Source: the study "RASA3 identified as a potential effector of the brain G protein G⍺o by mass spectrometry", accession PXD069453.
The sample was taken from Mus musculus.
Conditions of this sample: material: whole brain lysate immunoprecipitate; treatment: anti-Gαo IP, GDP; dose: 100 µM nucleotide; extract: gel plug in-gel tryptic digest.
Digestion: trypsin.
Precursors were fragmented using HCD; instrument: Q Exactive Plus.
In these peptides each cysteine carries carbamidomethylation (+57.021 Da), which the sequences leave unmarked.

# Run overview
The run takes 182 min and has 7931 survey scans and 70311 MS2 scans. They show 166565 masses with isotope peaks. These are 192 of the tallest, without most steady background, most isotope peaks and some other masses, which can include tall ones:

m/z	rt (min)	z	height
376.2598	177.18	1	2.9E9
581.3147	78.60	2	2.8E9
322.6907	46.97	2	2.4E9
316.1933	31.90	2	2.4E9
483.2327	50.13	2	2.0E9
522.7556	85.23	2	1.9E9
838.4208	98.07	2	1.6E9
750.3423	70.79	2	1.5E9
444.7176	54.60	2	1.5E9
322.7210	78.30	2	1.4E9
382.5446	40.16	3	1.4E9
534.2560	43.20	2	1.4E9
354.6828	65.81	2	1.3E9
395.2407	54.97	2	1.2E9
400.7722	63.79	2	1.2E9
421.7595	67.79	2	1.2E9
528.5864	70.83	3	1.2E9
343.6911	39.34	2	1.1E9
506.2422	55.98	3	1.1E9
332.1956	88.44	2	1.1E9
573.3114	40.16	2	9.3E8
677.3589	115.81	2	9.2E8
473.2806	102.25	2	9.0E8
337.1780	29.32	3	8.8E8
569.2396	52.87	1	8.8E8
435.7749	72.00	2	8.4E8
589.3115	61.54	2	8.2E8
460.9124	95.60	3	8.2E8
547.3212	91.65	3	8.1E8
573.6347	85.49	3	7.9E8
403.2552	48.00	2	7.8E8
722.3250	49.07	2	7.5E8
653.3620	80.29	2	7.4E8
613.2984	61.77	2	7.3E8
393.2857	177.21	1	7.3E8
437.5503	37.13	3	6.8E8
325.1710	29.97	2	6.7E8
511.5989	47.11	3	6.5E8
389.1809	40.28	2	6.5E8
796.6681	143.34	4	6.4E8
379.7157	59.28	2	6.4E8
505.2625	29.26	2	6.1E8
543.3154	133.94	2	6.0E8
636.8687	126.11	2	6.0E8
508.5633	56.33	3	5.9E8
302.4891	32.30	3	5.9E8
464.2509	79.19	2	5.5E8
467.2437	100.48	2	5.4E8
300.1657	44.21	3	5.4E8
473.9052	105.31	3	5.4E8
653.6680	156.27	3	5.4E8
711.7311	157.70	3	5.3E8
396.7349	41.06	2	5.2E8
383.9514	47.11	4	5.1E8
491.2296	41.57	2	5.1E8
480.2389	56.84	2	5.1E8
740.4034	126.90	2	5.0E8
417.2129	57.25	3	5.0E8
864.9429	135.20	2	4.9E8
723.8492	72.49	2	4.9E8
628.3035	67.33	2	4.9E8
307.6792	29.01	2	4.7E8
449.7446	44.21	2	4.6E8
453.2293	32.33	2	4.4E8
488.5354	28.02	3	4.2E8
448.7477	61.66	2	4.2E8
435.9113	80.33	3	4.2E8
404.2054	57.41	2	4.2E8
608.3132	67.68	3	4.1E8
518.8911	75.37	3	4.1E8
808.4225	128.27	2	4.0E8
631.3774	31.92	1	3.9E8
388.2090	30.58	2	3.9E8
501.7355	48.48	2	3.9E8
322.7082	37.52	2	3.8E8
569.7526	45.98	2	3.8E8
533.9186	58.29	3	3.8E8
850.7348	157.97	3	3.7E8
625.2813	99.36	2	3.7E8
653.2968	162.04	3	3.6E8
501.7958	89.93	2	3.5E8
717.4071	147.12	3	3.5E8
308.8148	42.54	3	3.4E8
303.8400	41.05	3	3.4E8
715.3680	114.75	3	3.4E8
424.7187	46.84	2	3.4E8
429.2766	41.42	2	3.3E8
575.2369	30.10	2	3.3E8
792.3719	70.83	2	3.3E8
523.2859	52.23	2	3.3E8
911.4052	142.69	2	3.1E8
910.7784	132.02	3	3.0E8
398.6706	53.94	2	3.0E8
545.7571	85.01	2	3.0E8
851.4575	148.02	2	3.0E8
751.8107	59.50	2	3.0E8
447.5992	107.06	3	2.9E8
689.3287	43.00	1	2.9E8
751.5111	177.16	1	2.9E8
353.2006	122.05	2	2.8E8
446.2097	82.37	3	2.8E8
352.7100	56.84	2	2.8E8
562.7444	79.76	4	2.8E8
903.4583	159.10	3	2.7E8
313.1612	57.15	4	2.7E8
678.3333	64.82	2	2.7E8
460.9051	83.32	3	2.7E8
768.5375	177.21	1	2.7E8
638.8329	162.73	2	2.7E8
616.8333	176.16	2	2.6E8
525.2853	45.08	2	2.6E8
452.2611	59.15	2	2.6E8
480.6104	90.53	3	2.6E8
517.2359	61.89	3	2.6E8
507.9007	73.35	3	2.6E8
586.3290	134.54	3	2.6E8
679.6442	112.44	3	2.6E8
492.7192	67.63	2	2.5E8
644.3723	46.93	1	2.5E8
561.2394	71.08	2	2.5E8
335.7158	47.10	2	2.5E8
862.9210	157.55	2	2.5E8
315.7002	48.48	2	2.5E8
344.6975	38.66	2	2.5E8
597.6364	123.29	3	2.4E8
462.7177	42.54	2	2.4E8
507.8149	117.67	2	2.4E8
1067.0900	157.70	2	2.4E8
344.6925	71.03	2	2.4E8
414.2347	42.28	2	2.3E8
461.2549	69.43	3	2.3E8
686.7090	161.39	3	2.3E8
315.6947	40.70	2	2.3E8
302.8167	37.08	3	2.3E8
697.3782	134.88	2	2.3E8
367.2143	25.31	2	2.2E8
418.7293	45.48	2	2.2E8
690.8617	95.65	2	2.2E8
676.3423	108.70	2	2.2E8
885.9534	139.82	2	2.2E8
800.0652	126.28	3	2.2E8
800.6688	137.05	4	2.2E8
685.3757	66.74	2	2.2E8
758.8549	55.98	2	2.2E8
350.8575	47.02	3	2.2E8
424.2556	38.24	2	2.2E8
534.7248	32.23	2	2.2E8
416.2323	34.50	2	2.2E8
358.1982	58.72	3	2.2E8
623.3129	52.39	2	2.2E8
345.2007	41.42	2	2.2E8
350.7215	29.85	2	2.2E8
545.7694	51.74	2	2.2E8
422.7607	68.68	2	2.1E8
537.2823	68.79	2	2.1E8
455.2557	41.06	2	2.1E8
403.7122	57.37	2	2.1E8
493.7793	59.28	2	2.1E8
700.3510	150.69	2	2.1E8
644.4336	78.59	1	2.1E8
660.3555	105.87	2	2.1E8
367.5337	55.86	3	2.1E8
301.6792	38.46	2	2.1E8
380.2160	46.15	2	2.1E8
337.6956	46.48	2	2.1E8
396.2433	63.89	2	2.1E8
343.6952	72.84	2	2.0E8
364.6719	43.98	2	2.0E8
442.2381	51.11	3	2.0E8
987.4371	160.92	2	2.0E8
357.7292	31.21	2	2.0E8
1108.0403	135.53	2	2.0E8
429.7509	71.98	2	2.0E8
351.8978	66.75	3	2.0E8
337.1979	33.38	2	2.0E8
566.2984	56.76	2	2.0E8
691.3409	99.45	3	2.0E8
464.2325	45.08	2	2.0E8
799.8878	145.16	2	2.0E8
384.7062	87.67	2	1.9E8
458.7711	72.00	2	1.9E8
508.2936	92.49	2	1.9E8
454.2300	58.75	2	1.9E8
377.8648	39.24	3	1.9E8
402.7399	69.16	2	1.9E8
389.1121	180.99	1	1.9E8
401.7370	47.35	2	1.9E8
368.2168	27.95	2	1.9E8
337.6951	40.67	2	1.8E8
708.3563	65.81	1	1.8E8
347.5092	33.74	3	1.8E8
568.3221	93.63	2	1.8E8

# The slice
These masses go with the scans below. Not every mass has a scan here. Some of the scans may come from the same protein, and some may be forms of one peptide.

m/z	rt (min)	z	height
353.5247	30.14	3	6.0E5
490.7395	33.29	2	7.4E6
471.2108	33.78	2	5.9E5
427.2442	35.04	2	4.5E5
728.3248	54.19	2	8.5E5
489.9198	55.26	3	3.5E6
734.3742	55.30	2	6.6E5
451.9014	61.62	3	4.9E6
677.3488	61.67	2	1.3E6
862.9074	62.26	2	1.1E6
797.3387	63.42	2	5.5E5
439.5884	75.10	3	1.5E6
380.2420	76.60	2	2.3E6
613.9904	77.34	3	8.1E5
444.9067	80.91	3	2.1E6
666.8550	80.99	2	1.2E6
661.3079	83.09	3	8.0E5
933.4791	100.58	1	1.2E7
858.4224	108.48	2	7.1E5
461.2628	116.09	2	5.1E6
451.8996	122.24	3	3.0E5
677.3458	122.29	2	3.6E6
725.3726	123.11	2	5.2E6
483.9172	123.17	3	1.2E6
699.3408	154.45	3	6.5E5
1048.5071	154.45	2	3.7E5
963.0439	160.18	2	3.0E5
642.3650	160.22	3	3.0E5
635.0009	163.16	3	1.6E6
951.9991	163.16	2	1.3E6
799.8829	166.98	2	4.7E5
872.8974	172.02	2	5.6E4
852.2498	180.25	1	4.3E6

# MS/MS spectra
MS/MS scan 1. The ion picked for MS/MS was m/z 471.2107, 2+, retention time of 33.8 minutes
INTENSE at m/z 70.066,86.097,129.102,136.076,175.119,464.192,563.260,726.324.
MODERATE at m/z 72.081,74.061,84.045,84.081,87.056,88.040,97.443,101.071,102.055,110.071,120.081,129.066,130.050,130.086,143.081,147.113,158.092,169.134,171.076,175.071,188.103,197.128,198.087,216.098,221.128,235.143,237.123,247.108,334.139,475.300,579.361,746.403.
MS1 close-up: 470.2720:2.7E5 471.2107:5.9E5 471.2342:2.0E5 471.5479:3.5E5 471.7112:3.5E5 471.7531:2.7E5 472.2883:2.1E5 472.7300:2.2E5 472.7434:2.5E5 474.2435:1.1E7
Peaks accounted for: y1 +R at 175.119 | y3 +CE at 464.192 | y4 +V at 563.260 | y5 +Y at 726.324 | b2 +NT at 216.098 | y1-NH3 at 158.092 | b2-H2O at 198.087 | a1 at 87.056 | a2 at 188.103 | immonium V at 72.081 | immonium T at 74.061 | immonium E-H2O at 84.045 | immonium E at 102.055 | immonium Y at 136.076
Top candidate: NTYVCER [99%]
Source protein: Serine/threonine-protein kinase MARK1 (Mark1, Q8VHJ5)

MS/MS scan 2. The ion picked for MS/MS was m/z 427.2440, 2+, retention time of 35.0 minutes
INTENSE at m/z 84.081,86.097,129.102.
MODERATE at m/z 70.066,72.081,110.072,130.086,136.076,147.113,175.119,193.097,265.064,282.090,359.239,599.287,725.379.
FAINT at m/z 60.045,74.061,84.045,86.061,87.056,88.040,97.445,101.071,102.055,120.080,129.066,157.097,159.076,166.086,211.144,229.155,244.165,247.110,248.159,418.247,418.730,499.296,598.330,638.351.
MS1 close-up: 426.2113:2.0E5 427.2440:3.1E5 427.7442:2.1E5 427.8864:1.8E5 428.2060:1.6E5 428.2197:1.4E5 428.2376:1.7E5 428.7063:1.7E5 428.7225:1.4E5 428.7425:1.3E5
Peaks accounted for: y1 +K at 147.113 | y6 at 638.351 | y7 +S at 725.379 | y1-H2O at 129.102 | y1-NH3 at 130.086 | y2-NH3 at 229.155 | prec-NH3^2 at 418.730 | immonium S at 60.045 | immonium V at 72.081 | immonium K-NH3 at 84.081 | immonium F at 120.080
Top candidate: KSASFSVK [90%]
Source protein: Calmodulin-regulated spectrin-associated protein 2 (Camsap2, Q8C1B1)

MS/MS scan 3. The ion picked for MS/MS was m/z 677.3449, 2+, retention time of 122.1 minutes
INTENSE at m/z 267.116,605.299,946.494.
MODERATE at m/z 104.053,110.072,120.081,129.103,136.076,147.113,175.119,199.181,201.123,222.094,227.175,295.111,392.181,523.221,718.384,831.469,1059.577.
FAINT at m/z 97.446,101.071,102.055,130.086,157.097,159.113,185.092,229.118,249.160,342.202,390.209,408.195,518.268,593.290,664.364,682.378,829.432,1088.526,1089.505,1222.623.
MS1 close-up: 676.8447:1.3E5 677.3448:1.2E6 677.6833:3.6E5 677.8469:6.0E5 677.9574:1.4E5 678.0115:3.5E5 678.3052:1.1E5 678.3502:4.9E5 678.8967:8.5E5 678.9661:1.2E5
Peaks accounted for: y1 +R at 175.119 | y3 +SQ at 390.209 | y4 +Q at 518.268 | y5 +S at 605.299 | y6 +L at 718.384 | y7 +L at 831.469 | y8 +D at 946.494 | y9 +L at 1059.577 | b2 +MY at 295.111 | b3 +L at 408.195 | b4 +D at 523.221 | a2 at 267.116 | int. LL-CO at 199.181 | int. LS at 201.123 | int. LL at 227.175 | int. LD at 229.118 | int. LDL at 342.202 | int. YLD at 392.181 | immonium Q at 101.071 | immonium M at 104.053 | immonium Y at 136.076
Top candidate: MYLDLLSQSQR [99%]
Source protein: Regulator of G-protein signaling 8 (Rgs8, Q8BXT1)

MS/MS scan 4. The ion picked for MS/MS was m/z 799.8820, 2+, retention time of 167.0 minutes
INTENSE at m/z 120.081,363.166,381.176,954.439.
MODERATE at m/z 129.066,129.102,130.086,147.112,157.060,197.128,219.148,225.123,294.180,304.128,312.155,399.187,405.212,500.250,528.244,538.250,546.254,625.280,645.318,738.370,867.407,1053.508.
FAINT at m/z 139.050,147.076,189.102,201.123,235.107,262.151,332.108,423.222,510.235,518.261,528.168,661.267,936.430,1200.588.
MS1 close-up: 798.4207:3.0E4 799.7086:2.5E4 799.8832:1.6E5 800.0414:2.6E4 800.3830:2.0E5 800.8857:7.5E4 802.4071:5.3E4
Peaks accounted for: y1 +K at 147.112 | y2 +F at 294.180 | y3 +E at 423.222 | y4 +D at 538.250 | y5 +S at 625.280 | y6 +I at 738.370 | y7 +E at 867.407 | y8 +S at 954.439 | y9 +V at 1053.508 | b2 +[-17.0265]-QI at 225.123 | b3 +S at 312.155 | b4 +S at 399.187 | b5 +F at 546.254 | b6 +V at 645.318 | y1-H2O at 129.102 | y1-NH3 at 130.086 | y3-H2O at 405.212 | y8-H2O at 936.430 | b4-H2O at 381.176 | b5-H2O at 528.244 | a2 at 197.128 | a5 at 518.261 | int. IS at 201.123 | int. SF at 235.107 | int. SDE at 332.108 | immonium F at 120.081
Top candidate: [-17.0265]-QISSFVSEISDEFK [99%]
Source protein: Coatomer subunit gamma-2 (Copg2, Q9QXK3)

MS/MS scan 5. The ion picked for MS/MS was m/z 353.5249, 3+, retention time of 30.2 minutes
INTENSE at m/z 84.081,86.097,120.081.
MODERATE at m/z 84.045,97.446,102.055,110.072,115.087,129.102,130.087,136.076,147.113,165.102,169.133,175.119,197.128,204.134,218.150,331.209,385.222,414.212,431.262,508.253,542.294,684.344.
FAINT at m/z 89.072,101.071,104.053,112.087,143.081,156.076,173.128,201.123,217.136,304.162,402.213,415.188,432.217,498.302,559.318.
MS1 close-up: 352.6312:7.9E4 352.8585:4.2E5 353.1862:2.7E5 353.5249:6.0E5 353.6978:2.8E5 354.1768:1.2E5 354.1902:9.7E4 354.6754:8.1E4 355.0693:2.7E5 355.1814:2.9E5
Peaks accounted for: y1 +R at 175.119 | y2 +E at 304.162 | y3 +Q at 432.217 | b3 +VRE at 385.222 | b4 +L at 498.302 | y3-H2O at 414.212 | y3-NH3 at 415.188 | b2-NH3^2 at 120.081 | immonium E-H2O at 84.045 | immonium L/I at 86.097 | immonium Q at 101.071 | immonium E at 102.055 | immonium R-NH3 at 112.087
Top candidate: VRELEQER [80%] or something else [20%]

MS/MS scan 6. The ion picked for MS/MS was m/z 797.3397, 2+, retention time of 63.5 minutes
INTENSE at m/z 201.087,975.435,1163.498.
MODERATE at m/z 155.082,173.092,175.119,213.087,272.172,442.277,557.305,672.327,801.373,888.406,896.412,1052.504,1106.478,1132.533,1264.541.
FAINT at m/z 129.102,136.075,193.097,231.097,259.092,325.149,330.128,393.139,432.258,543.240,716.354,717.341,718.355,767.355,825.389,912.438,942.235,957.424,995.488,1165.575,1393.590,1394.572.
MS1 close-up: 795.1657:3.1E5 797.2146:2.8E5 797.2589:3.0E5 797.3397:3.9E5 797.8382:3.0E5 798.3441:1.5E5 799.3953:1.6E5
Peaks accounted for: y1 +R at 175.119 | y2 +P at 272.172 | y4 +GL at 442.277 | y5 +D at 557.305 | y6 +D at 672.327 | y7 +E at 801.373 | y8 +S at 888.406 | y9 +S at 975.435 | y10 +M at 1106.478 | y11 +G at 1163.498 | y12 +T at 1264.541 | y13 +E at 1393.590 | b2 +AE at 201.087 | b3 +E at 330.128 | y9-H2O at 957.424 | a2 at 173.092 | int. ET-H2O at 213.087 | int. ET at 231.097 | int. EE at 259.092
Top candidate: AEETGMSSEDDGLPR [99%]
Source protein: Capping protein inhibiting regulator of actin like (Cracdl, E9Q3M9)

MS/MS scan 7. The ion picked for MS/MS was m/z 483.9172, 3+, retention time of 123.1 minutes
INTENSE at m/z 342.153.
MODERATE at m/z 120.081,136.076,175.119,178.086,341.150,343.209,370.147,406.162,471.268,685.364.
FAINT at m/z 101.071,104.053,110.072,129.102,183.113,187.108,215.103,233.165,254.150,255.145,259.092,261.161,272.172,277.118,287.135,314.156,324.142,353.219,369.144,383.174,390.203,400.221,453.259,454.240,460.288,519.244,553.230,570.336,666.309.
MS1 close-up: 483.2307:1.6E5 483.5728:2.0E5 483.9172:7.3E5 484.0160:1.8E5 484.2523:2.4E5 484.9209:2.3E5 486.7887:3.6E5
Peaks accounted for: y1 +R at 175.119 | y2 +P at 272.172 | y3 +A at 343.209 | y4 +Q at 471.268 | y5 +V at 570.336 | y6 +D at 685.364 | b2 +IF at 261.161 | b3 +E at 390.203 | b4 +E at 519.244 | b5 +F at 666.309 | y2-NH3 at 255.145 | y4-H2O at 453.259 | y4-NH3 at 454.240 | a2 at 233.165 | int. FEE at 406.162 | int. FEEF at 553.230 | immonium Q at 101.071 | immonium F at 120.081
Top candidate: IFEEFVDVQAPR [99%]
Source protein: Regulator of G-protein signaling 8 (Rgs8, Q8BXT1)

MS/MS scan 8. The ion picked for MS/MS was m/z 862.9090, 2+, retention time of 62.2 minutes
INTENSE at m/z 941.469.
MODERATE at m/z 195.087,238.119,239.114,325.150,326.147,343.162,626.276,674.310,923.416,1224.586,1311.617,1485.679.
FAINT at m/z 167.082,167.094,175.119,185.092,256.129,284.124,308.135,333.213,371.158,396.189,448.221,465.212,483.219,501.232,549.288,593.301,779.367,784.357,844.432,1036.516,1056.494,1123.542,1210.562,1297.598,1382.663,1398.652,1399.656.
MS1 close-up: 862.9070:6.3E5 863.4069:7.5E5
Peaks accounted for: y1 +R at 175.119 | y4 +GSE at 448.221 | y6 +PE at 674.310 | y9 +PGL at 941.469 | y10 +D at 1056.494 | y12 +PA at 1224.586 | y13 +S at 1311.617 | y14 +A at 1382.663 | b3 +ASP at 256.129 | b4 +S at 343.162 | b6 +AS at 501.232 | b9 +PAD at 784.357 | b3-H2O at 238.119 | b4-H2O at 325.150 | b5-H2O at 396.189 | b6-H2O at 483.219 | int. SP-H2O at 167.082 | int. SP at 185.092 | int. PAD at 284.124 | int. SPAD at 371.158
Top candidate: ASPSASPADPGLPEGSER [99%]
Source protein: Regulator of G-protein signaling 20 (Rgs20, Q9QZB1)

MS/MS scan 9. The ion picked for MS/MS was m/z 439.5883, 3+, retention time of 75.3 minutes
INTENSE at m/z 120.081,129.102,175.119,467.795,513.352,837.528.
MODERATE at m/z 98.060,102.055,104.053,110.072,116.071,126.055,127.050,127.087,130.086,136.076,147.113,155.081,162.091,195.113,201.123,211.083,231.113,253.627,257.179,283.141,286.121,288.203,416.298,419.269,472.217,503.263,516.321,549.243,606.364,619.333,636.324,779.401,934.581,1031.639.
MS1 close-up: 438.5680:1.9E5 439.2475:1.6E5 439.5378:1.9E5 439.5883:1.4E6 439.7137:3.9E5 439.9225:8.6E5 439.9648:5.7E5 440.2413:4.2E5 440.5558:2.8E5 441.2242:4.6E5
Peaks accounted for: y1 +R at 175.119 | y3 +IK at 416.298 | y4 +P at 513.352 | y4^2 at 257.179 | y8 at 837.528 | y8^2 at 419.269 | y9 +P at 934.581 | y9^2 at 467.795 | y10 +P at 1031.639 | y10^2 at 516.321 | b3 +MGP at 286.121 | int. PPPPGG at 503.263 | immonium M at 104.053
Top candidate: MGPPPPGGLPIKR [99%]
Source protein: Capping protein inhibiting regulator of actin like (Cracdl, E9Q3M9)

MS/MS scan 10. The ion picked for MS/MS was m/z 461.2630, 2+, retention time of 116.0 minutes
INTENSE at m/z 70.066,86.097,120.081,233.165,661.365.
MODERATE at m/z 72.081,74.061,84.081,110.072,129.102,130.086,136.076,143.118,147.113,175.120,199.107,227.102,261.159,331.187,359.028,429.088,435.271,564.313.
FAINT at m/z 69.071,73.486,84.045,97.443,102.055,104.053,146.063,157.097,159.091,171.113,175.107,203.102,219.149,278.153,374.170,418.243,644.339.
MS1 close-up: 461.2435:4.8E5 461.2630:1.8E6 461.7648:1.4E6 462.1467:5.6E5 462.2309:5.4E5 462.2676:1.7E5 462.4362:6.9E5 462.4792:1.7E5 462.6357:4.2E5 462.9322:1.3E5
Peaks accounted for: y1 +R at 175.120 | y3 +FI at 435.271 | y4 +E at 564.313 | y5 +P at 661.365 | y5^2 at 331.187 | b2 +FI at 261.159 | y3-NH3 at 418.243 | y5-NH3 at 644.339 | a2 at 233.165 | int. PE-CO at 199.107 | int. PE at 227.102 | int. PEF at 374.170 | immonium P at 70.066 | immonium E-H2O at 84.045 | immonium L/I at 86.097 | immonium E at 102.055 | immonium F at 120.081
Top candidate: FIPEFIR [60%] or something else [40%]
Source protein: Dolichol-phosphate mannosyltransferase subunit 1 (Dpm1, O70152), if the peptide is right

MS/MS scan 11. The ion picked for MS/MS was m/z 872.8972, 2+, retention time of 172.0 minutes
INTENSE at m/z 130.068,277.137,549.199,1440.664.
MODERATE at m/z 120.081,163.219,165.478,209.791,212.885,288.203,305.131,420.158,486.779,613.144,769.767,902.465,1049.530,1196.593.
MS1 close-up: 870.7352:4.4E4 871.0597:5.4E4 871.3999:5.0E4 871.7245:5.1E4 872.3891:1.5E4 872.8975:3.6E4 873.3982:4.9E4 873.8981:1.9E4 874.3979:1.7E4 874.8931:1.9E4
Peaks accounted for: y2 +IR at 288.203 | y7 at 902.465 | y8 +F at 1049.530 | y9 +F at 1196.593 | y11 +DE at 1440.664 | b2 +[+26.0157]-FM at 305.131 | b3 +D at 420.158 | b4 +E at 549.199 | a2 at 277.137 | immonium F at 120.081
Top candidate: [+26.0157]-FMDEFFEQVEEIR [80%] or something else [20%]
Source protein: Syntaxin-1B (Stx1b, P61264) (or a close relative), if the peptide is right

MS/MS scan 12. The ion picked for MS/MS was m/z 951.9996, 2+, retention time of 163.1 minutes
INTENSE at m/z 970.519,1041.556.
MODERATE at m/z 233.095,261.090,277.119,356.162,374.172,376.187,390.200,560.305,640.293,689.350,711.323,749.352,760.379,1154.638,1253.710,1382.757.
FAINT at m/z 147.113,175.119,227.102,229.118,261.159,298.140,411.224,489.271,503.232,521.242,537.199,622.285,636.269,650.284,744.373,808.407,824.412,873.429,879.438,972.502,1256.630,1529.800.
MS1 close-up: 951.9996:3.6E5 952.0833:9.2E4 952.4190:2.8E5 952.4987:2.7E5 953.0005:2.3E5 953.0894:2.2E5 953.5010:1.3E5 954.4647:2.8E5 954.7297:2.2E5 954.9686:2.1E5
Peaks accounted for: y1 +K at 147.113 | y5 at 560.305 | y6 +E at 689.350 | y7 +A at 760.379 | y9 +PL at 970.519 | y10 +A at 1041.556 | y11 +L at 1154.638 | y12 +V at 1253.710 | y13 +E at 1382.757 | b2 +EM at 261.090 | b3 +I at 374.172 | b4 +F at 521.242 | b5 +E at 650.284 | b6 +V at 749.352 | b3-H2O at 356.162 | b4-H2O at 503.232 | a2 at 233.095 | a5 at 622.285 | int. EV at 229.118 | int. IF at 261.159 | int. FE at 277.119 | int. FEV at 376.187 | int. IFE at 390.200 | int. PLAE at 411.224 | int. IFEV at 489.271 | int. PLAEND at 640.293
Top candidate: EMIFEVLAPLAENDAIK [99%]
Source protein: Rap1 GTPase-GDP dissociation stimulator 1 (Rap1gds1, E9Q912)

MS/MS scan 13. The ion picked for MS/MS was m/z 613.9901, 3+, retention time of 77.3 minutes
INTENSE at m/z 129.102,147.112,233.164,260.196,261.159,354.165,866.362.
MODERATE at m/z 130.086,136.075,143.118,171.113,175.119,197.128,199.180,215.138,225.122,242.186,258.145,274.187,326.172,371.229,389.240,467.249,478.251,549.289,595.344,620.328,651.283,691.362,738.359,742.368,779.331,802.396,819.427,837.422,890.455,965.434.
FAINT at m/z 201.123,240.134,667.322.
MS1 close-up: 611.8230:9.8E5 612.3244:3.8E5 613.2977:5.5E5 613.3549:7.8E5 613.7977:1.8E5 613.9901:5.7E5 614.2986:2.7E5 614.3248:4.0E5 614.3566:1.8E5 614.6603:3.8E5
Peaks accounted for: y1 +K at 147.112 | y4 +TTE at 478.251 | y5 +A at 549.289 | y6 +A at 620.328 | y7 +A at 691.362 | y8 +Q at 819.427 | y9 +A at 890.455 | b2 +GI at 171.113 | b3 +S at 258.145 | b4 +L at 371.229 | b8 at 837.422 | y1-H2O at 129.102 | y1-NH3 at 130.086 | y8-NH3 at 802.396 | b3-H2O at 240.134 | a2 at 143.118
Top candidate: GISLSHQNLAQAAATTEK [99%]
Source protein: Capping protein inhibiting regulator of actin like (Cracdl, E9Q3M9)

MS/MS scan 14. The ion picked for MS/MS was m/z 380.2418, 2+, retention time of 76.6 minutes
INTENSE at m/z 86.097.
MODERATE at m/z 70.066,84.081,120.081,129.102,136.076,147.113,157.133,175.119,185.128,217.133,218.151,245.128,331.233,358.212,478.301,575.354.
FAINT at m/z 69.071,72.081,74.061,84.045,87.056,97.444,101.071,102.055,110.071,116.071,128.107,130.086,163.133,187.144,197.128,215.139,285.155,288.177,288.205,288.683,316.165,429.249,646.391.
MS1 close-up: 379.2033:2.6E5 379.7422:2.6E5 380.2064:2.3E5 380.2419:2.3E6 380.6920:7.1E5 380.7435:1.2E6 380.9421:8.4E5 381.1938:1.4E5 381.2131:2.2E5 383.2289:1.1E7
Peaks accounted for: y1 +K at 147.113 | y2 +A at 218.151 | y3 +I at 331.233 | y4 +F at 478.301 | y5 +P at 575.354 | y5^2 at 288.177 | y6 +A at 646.391 | b2 +LA at 185.128 | b4 +PF at 429.249 | y1-H2O at 129.102 | y1-NH3 at 130.086 | a2 at 157.133 | int. PF-CO at 217.133 | int. PF at 245.128 | int. APF at 316.165 | int. PFI at 358.212 | immonium P at 70.066 | immonium K-NH3 at 84.081 | immonium L/I at 86.097 | immonium F at 120.081
Top candidate: LAPFIAK [98%]
Source protein: Ferrochelatase, mitochondrial (Fech, P22315) (or a close relative)

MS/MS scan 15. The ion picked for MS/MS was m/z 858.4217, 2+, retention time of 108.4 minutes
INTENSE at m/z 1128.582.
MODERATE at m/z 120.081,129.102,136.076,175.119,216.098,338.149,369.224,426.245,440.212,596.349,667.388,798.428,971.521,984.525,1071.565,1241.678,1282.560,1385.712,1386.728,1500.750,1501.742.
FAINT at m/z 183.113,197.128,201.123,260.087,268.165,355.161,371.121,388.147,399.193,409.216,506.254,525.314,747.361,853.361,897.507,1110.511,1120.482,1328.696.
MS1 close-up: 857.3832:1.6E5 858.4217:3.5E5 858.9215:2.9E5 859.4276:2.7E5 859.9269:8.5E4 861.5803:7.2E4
Peaks accounted for: -
Top candidate: unknown

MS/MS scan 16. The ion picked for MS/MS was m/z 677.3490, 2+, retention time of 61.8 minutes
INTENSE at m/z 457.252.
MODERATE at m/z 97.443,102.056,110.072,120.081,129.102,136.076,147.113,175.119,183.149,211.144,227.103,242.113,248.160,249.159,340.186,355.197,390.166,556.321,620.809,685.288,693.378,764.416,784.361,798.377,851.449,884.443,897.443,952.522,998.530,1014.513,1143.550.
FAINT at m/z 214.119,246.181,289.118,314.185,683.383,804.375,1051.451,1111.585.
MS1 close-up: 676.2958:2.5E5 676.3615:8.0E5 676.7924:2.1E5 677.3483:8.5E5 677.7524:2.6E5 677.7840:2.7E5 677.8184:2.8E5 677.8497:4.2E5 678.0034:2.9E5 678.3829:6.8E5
Peaks accounted for: y1 +R at 175.119 | y5 at 457.252 | y6 +V at 556.321 | y7 +H at 693.378 | y8 +A at 764.416 | y9 +S at 851.449 | y10 +Y at 1014.513 | y11 +E at 1143.550 | y12^2 +P at 620.809 | b2 +LP at 211.144 | b3 +E at 340.186 | b7 at 798.377 | b8 +V at 897.443 | a2 at 183.149 | int. PE at 227.103 | int. PEY at 390.166 | immonium E at 102.056 | immonium H at 110.072 | immonium Y at 136.076
Top candidate: LPEYSAHVPAGGR [99%]
Source protein: Capping protein inhibiting regulator of actin like (Cracdl, E9Q3M9)

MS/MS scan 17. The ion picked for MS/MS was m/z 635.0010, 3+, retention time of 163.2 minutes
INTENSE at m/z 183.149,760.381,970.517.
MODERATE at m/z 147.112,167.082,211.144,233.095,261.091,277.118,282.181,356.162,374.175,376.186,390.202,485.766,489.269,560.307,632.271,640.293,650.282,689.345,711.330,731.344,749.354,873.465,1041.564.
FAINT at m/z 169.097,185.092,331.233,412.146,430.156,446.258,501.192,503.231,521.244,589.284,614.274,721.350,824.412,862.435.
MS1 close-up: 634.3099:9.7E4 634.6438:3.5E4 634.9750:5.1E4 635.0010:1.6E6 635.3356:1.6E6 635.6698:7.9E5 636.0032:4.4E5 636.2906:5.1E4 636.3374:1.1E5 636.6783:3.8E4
Same neutral mass as scan 12, in a different charge state and at about the same time. Recurring here: scan 12's b5, b6, y1, y5, y6, y7, y9 and y10.
Peaks accounted for: y1 +K at 147.112 | y3 +AI at 331.233 | y4 +D at 446.258 | y5 +N at 560.307 | y6 +E at 689.345 | y7 +A at 760.381 | y8 +L at 873.465 | y9 +P at 970.517 | y9^2 at 485.766 | y10 +A at 1041.564 | b2 +EM at 261.091 | b3 +I at 374.175 | b4 +F at 521.244 | b5 +E at 650.282 | b6 +V at 749.354 | b7 +L at 862.435 | b3-H2O at 356.162 | b4-H2O at 503.231 | b5-H2O at 632.271 | b6-H2O at 731.344 | a2 at 233.095 | int. AP at 169.097 | int. PL-CO at 183.149 | int. PL at 211.144 | int. FE at 277.118 | int. LAP at 282.181 | int. FEV at 376.186 | int. IFE at 390.202 | int. AEND at 430.156 | int. IFEV at 489.269 | int. PLAEND at 640.293
Top candidate: EMIFEVLAPLAENDAIK [99%]
Source protein: Rap1 GTPase-GDP dissociation stimulator 1 (Rap1gds1, E9Q912)

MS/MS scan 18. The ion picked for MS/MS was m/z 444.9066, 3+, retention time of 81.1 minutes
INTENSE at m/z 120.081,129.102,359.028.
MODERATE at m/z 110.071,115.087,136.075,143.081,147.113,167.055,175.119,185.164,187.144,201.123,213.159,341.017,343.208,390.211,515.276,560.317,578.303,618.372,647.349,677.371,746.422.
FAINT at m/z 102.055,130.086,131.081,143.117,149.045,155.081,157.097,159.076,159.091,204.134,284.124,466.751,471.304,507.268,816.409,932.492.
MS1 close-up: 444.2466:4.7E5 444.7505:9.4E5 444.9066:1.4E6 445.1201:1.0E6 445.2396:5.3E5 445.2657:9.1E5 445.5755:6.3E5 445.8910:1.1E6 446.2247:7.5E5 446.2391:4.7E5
Peaks accounted for: y1 +R at 175.119 | y3 +PA at 343.208 | y4 +K at 471.304 | y5 +F at 618.372 | y8 +GEQ at 932.492 | y8^2 at 466.751 | y9^2 +P at 515.276 | b2 +GV at 157.097 | a2 at 129.102 | int. PGE at 284.124 | immonium E at 102.055 | immonium F at 120.081
Top candidate: GVFPGEQFKPAR [99%]
Source protein: 1-acyl-sn-glycerol-3-phosphate acyltransferase gamma (Agpat3, Q9D517)

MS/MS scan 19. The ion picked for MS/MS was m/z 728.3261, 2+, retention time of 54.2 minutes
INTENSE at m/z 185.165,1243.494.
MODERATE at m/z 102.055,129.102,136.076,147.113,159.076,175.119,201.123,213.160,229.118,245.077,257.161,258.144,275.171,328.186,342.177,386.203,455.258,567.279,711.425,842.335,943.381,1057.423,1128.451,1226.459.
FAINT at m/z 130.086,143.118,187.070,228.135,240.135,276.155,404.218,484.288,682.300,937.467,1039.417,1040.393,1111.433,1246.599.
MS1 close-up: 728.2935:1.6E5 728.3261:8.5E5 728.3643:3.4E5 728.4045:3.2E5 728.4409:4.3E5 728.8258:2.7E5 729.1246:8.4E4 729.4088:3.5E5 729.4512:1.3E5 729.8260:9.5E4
Peaks accounted for: y1 +K at 147.113 | y2 +Q at 275.171 | y3 +E at 404.218 | y4 +Y at 567.279 | y5 +D at 682.300 | y6 +C at 842.335 | y7 +T at 943.381 | y8 +N at 1057.423 | y9 +A at 1128.451 | y10 +D at 1243.494 | b2 +VL at 213.160 | b3 +D at 328.186 | y1-H2O at 129.102 | y1-NH3 at 130.086 | y2-H2O at 257.161 | y2-NH3 at 258.144 | y3-H2O at 386.203 | y8-H2O at 1039.417 | y8-NH3 at 1040.393 | y9-NH3 at 1111.433 | y10-NH3 at 1226.459 | a2 at 185.165 | int. DA-CO at 159.076 | int. DA at 187.070 | int. LD-CO at 201.123 | int. LD at 229.118 | immonium E at 102.055 | immonium Y at 136.076
Top candidate: VLDANTCDYEQK [99%]
Source protein: Serine/threonine-protein kinase MARK1 (Mark1, Q8VHJ5)

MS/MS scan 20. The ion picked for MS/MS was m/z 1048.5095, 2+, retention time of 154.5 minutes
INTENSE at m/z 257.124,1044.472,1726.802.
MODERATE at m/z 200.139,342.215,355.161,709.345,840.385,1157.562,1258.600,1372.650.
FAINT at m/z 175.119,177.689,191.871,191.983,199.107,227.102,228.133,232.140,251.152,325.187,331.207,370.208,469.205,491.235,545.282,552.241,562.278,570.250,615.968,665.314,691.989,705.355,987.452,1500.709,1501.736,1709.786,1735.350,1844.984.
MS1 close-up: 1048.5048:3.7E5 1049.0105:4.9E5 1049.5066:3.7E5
Peaks accounted for: y1 +R at 175.119 | y2 +G at 232.140 | y3 +V at 331.207 | y4 +C at 491.235 | y5 +A at 562.278 | y6 +F at 709.345 | y7 +M at 840.385 | y8 +F at 987.452 | y9 +G at 1044.472 | y10 +I at 1157.562 | y11 +T at 1258.600 | y12 +N at 1372.650 | y13 +Q at 1500.709 | y15 +PE at 1726.802 | b3 +AAN at 257.124 | b4 +I at 370.208 | y15-NH3 at 1709.786 | a4 at 342.215 | int. PE-CO at 199.107 | int. NI-CO at 200.139 | int. PE at 227.102 | int. NI at 228.133 | int. NIP at 325.187 | int. PEQ at 355.161 | int. PEQN at 469.205 | int. PEQNT at 570.250
Top candidate: AANIPEQNTIGFMFACVGR [99%]
Source protein: F-box only protein 22 (Fbxo22, Q78JE5)

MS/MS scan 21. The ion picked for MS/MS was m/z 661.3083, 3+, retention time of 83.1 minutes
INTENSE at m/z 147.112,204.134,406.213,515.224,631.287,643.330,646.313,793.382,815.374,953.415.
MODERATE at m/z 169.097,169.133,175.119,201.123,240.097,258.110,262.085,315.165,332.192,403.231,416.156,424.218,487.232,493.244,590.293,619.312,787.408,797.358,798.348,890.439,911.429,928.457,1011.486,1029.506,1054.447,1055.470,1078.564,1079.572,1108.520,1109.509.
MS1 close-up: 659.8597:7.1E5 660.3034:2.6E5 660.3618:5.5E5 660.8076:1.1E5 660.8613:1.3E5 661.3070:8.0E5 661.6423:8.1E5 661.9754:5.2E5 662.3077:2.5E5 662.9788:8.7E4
Peaks accounted for: y1 +K at 147.112 | y2 +G at 204.134 | y3 +Q at 332.192 | y4 +A at 403.231 | y6 +DQ at 646.313 | y7 +F at 793.382 | y8 +C at 953.415 | y9 +T at 1054.447 | b5 at 631.287 | b7 +PS at 815.374 | b8 +L at 928.457 | b9 +T at 1029.506 | y3-NH3 at 315.165 | b7-H2O at 797.358 | b7-NH3 at 798.348 | b8-NH3 at 911.429 | b9-H2O at 1011.486 | int. SL at 201.123 | int. QE-H2O at 240.097 | int. QE at 258.110 | int. TC at 262.085
Top candidate: KNMQEPSLTCFDQAQGK [99%]
Source protein: Regulator of G-protein signaling 8 (Rgs8, Q8BXT1)

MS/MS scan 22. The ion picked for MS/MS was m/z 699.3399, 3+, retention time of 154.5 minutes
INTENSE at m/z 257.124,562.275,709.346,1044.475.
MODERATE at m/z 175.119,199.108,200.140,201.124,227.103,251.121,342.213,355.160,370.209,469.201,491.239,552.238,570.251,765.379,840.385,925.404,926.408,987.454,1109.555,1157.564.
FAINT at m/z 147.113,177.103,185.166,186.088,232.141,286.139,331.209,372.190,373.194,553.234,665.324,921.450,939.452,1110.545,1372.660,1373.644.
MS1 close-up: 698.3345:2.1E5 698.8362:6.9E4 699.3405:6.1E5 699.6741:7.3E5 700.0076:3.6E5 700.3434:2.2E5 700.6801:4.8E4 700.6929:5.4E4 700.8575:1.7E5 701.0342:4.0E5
The same neutral mass as scan 20, in a different charge state and at about the same time. The peaks in common include scan 20's y4, y5, y6, y7, y8, y9, y10 and y12.
Peaks accounted for: y1 +R at 175.119 | y2 +G at 232.141 | y3 +V at 331.209 | y4 +C at 491.239 | y5 +A at 562.275 | y6 +F at 709.346 | y7 +M at 840.385 | y8 +F at 987.454 | y9 +G at 1044.475 | y10 +I at 1157.564 | y12 +NT at 1372.660 | b3 +AAN at 257.124 | b4 +I at 370.209 | b9 at 939.452 | b11 +IG at 1109.555 | b9-H2O at 921.450 | a4 at 342.213 | int. AN at 186.088 | int. PE-CO at 199.108 | int. PE at 227.103 | int. PEQ at 355.160 | int. PEQN at 469.201 | int. PEQNT at 570.251
Top candidate: AANIPEQNTIGFMFACVGR [99%]
Source protein: F-box only protein 22 (Fbxo22, Q78JE5)

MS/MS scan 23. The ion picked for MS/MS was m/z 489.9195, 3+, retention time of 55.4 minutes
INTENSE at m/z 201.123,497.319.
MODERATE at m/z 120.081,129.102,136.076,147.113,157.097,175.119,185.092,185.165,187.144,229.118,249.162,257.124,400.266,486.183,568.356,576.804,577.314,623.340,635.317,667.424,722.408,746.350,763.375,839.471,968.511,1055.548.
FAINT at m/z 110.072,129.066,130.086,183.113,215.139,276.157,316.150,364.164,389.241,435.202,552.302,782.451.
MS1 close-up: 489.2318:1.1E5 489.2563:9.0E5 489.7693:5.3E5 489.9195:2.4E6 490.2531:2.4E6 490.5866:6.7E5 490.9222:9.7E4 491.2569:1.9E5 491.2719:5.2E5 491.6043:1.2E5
Peaks accounted for: y1 +R at 175.119 | y3 +PK at 400.266 | y4 +P at 497.319 | y4^2 at 249.162 | y5 +A at 568.356 | y6 +V at 667.424 | y7 +D at 782.451 | y8 +G at 839.471 | y9 +E at 968.511 | y10 +S at 1055.548 | y11^2 +P at 576.804 | b2 +DL at 229.118 | b3 +S at 316.150 | a2 at 201.123 | int. SP-CO at 157.097 | int. SP at 185.092 | int. PSEGD at 486.183
Top candidate: DLSPSEGDVAPPKR [99%]
Source protein: Capping protein inhibiting regulator of actin like (Cracdl, E9Q3M9)
Probably mixed in: AGQVAYLEK (2+, m/z 489.77): b2 at 129.066 | y1 at 147.113 | b3 at 257.124 | y2 at 276.157 | y3 at 389.241 | y4 at 552.302 | y5 at 623.340 | y6 at 722.408

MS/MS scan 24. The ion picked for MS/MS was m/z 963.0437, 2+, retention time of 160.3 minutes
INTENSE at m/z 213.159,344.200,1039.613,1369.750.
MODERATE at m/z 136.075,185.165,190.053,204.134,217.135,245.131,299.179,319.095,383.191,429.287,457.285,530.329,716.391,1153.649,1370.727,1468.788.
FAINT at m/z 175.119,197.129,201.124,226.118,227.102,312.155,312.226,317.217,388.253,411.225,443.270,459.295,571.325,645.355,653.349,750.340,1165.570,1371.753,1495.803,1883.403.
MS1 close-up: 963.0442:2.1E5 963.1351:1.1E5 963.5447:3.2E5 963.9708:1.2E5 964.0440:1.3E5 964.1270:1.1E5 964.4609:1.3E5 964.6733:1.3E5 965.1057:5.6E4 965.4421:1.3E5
Peaks accounted for: y2 +GK at 204.134 | y3 +L at 317.217 | y4 +A at 388.253 | y5 +A at 459.295 | y6 +A at 530.329 | y7 +D at 645.355 | y8 +A at 716.391 | y11 +PLL at 1039.613 | y12 +N at 1153.649 | y15 +VSE at 1468.788 | b2 +IV at 213.159 | b3 +M at 344.200 | b4 +L at 457.285 | a2 at 185.165 | a4 at 429.287 | int. ML-CO at 217.135 | int. ML at 245.131 | int. VMLV at 443.270
Top candidate: IVMLVSENPLLADAAALGK [99%]
Source protein: Ankyrin repeat and MYND domain-containing protein 2 (Ankmy2, Q3TPE9)

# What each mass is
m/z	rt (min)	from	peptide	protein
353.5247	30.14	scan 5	VRELEQER (uncertain)	-
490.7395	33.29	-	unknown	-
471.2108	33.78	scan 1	NTYVCER	Mark1
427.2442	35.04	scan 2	KSASFSVK	Camsap2
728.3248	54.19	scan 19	VLDANTCDYEQK	Mark1
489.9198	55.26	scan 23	DLSPSEGDVAPPKR	Cracdl
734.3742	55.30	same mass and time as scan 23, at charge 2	DLSPSEGDVAPPKR	Cracdl
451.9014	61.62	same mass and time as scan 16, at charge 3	LPEYSAHVPAGGR	Cracdl
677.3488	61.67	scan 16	LPEYSAHVPAGGR	Cracdl
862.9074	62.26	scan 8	ASPSASPADPGLPEGSER	Rgs20
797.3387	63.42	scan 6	AEETGMSSEDDGLPR	Cracdl
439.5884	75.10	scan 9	MGPPPPGGLPIKR	Cracdl
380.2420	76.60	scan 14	LAPFIAK	Fech (or a close relative)
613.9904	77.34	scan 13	GISLSHQNLAQAAATTEK	Cracdl
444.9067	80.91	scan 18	GVFPGEQFKPAR	Agpat3
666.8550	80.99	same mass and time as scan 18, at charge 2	GVFPGEQFKPAR	Agpat3
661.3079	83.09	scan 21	KNMQEPSLTCFDQAQGK	Rgs8
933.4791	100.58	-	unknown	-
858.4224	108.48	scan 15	unknown	-
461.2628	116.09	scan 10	FIPEFIR (uncertain)	Dpm1, if the peptide is right
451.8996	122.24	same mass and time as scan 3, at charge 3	MYLDLLSQSQR	Rgs8
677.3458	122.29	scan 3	MYLDLLSQSQR	Rgs8
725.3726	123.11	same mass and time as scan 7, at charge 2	IFEEFVDVQAPR	Rgs8
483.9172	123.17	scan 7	IFEEFVDVQAPR	Rgs8
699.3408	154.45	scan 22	AANIPEQNTIGFMFACVGR	Fbxo22
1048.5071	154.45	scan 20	AANIPEQNTIGFMFACVGR	Fbxo22
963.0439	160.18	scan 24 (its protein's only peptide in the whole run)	IVMLVSENPLLADAAALGK	Ankmy2 (rests on one peptide)
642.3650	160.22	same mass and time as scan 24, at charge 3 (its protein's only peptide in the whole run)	IVMLVSENPLLADAAALGK	Ankmy2 (rests on one peptide)
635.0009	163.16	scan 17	EMIFEVLAPLAENDAIK	Rap1gds1
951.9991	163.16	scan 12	EMIFEVLAPLAENDAIK	Rap1gds1
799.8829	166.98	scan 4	[-17.0265]-QISSFVSEISDEFK	Copg2
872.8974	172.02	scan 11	[+26.0157]-FMDEFFEQVEEIR (uncertain)	Stx1b (or a close relative), if the peptide is right
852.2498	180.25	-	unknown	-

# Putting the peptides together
- Scans 1 and 19: 2 peptides of Serine/threonine-protein kinase MARK1 (Mark1, Q8VHJ5). These scans cover residues 503-509 and 724-735 of its 795 residues.
- Scans 3, 7 and 21: 3 peptides of Regulator of G-protein signaling 8 (Rgs8, Q8BXT1). These scans cover residues 108-119, 133-149 and 167-177 of its 180 residues.
- Scans 6, 9, 13, 16 and 23: 5 peptides of Capping protein inhibiting regulator of actin like (Cracdl, E9Q3M9). These scans cover residues 134-161, 610-623, 804-816 and 1121-1138 of its 1175 residues.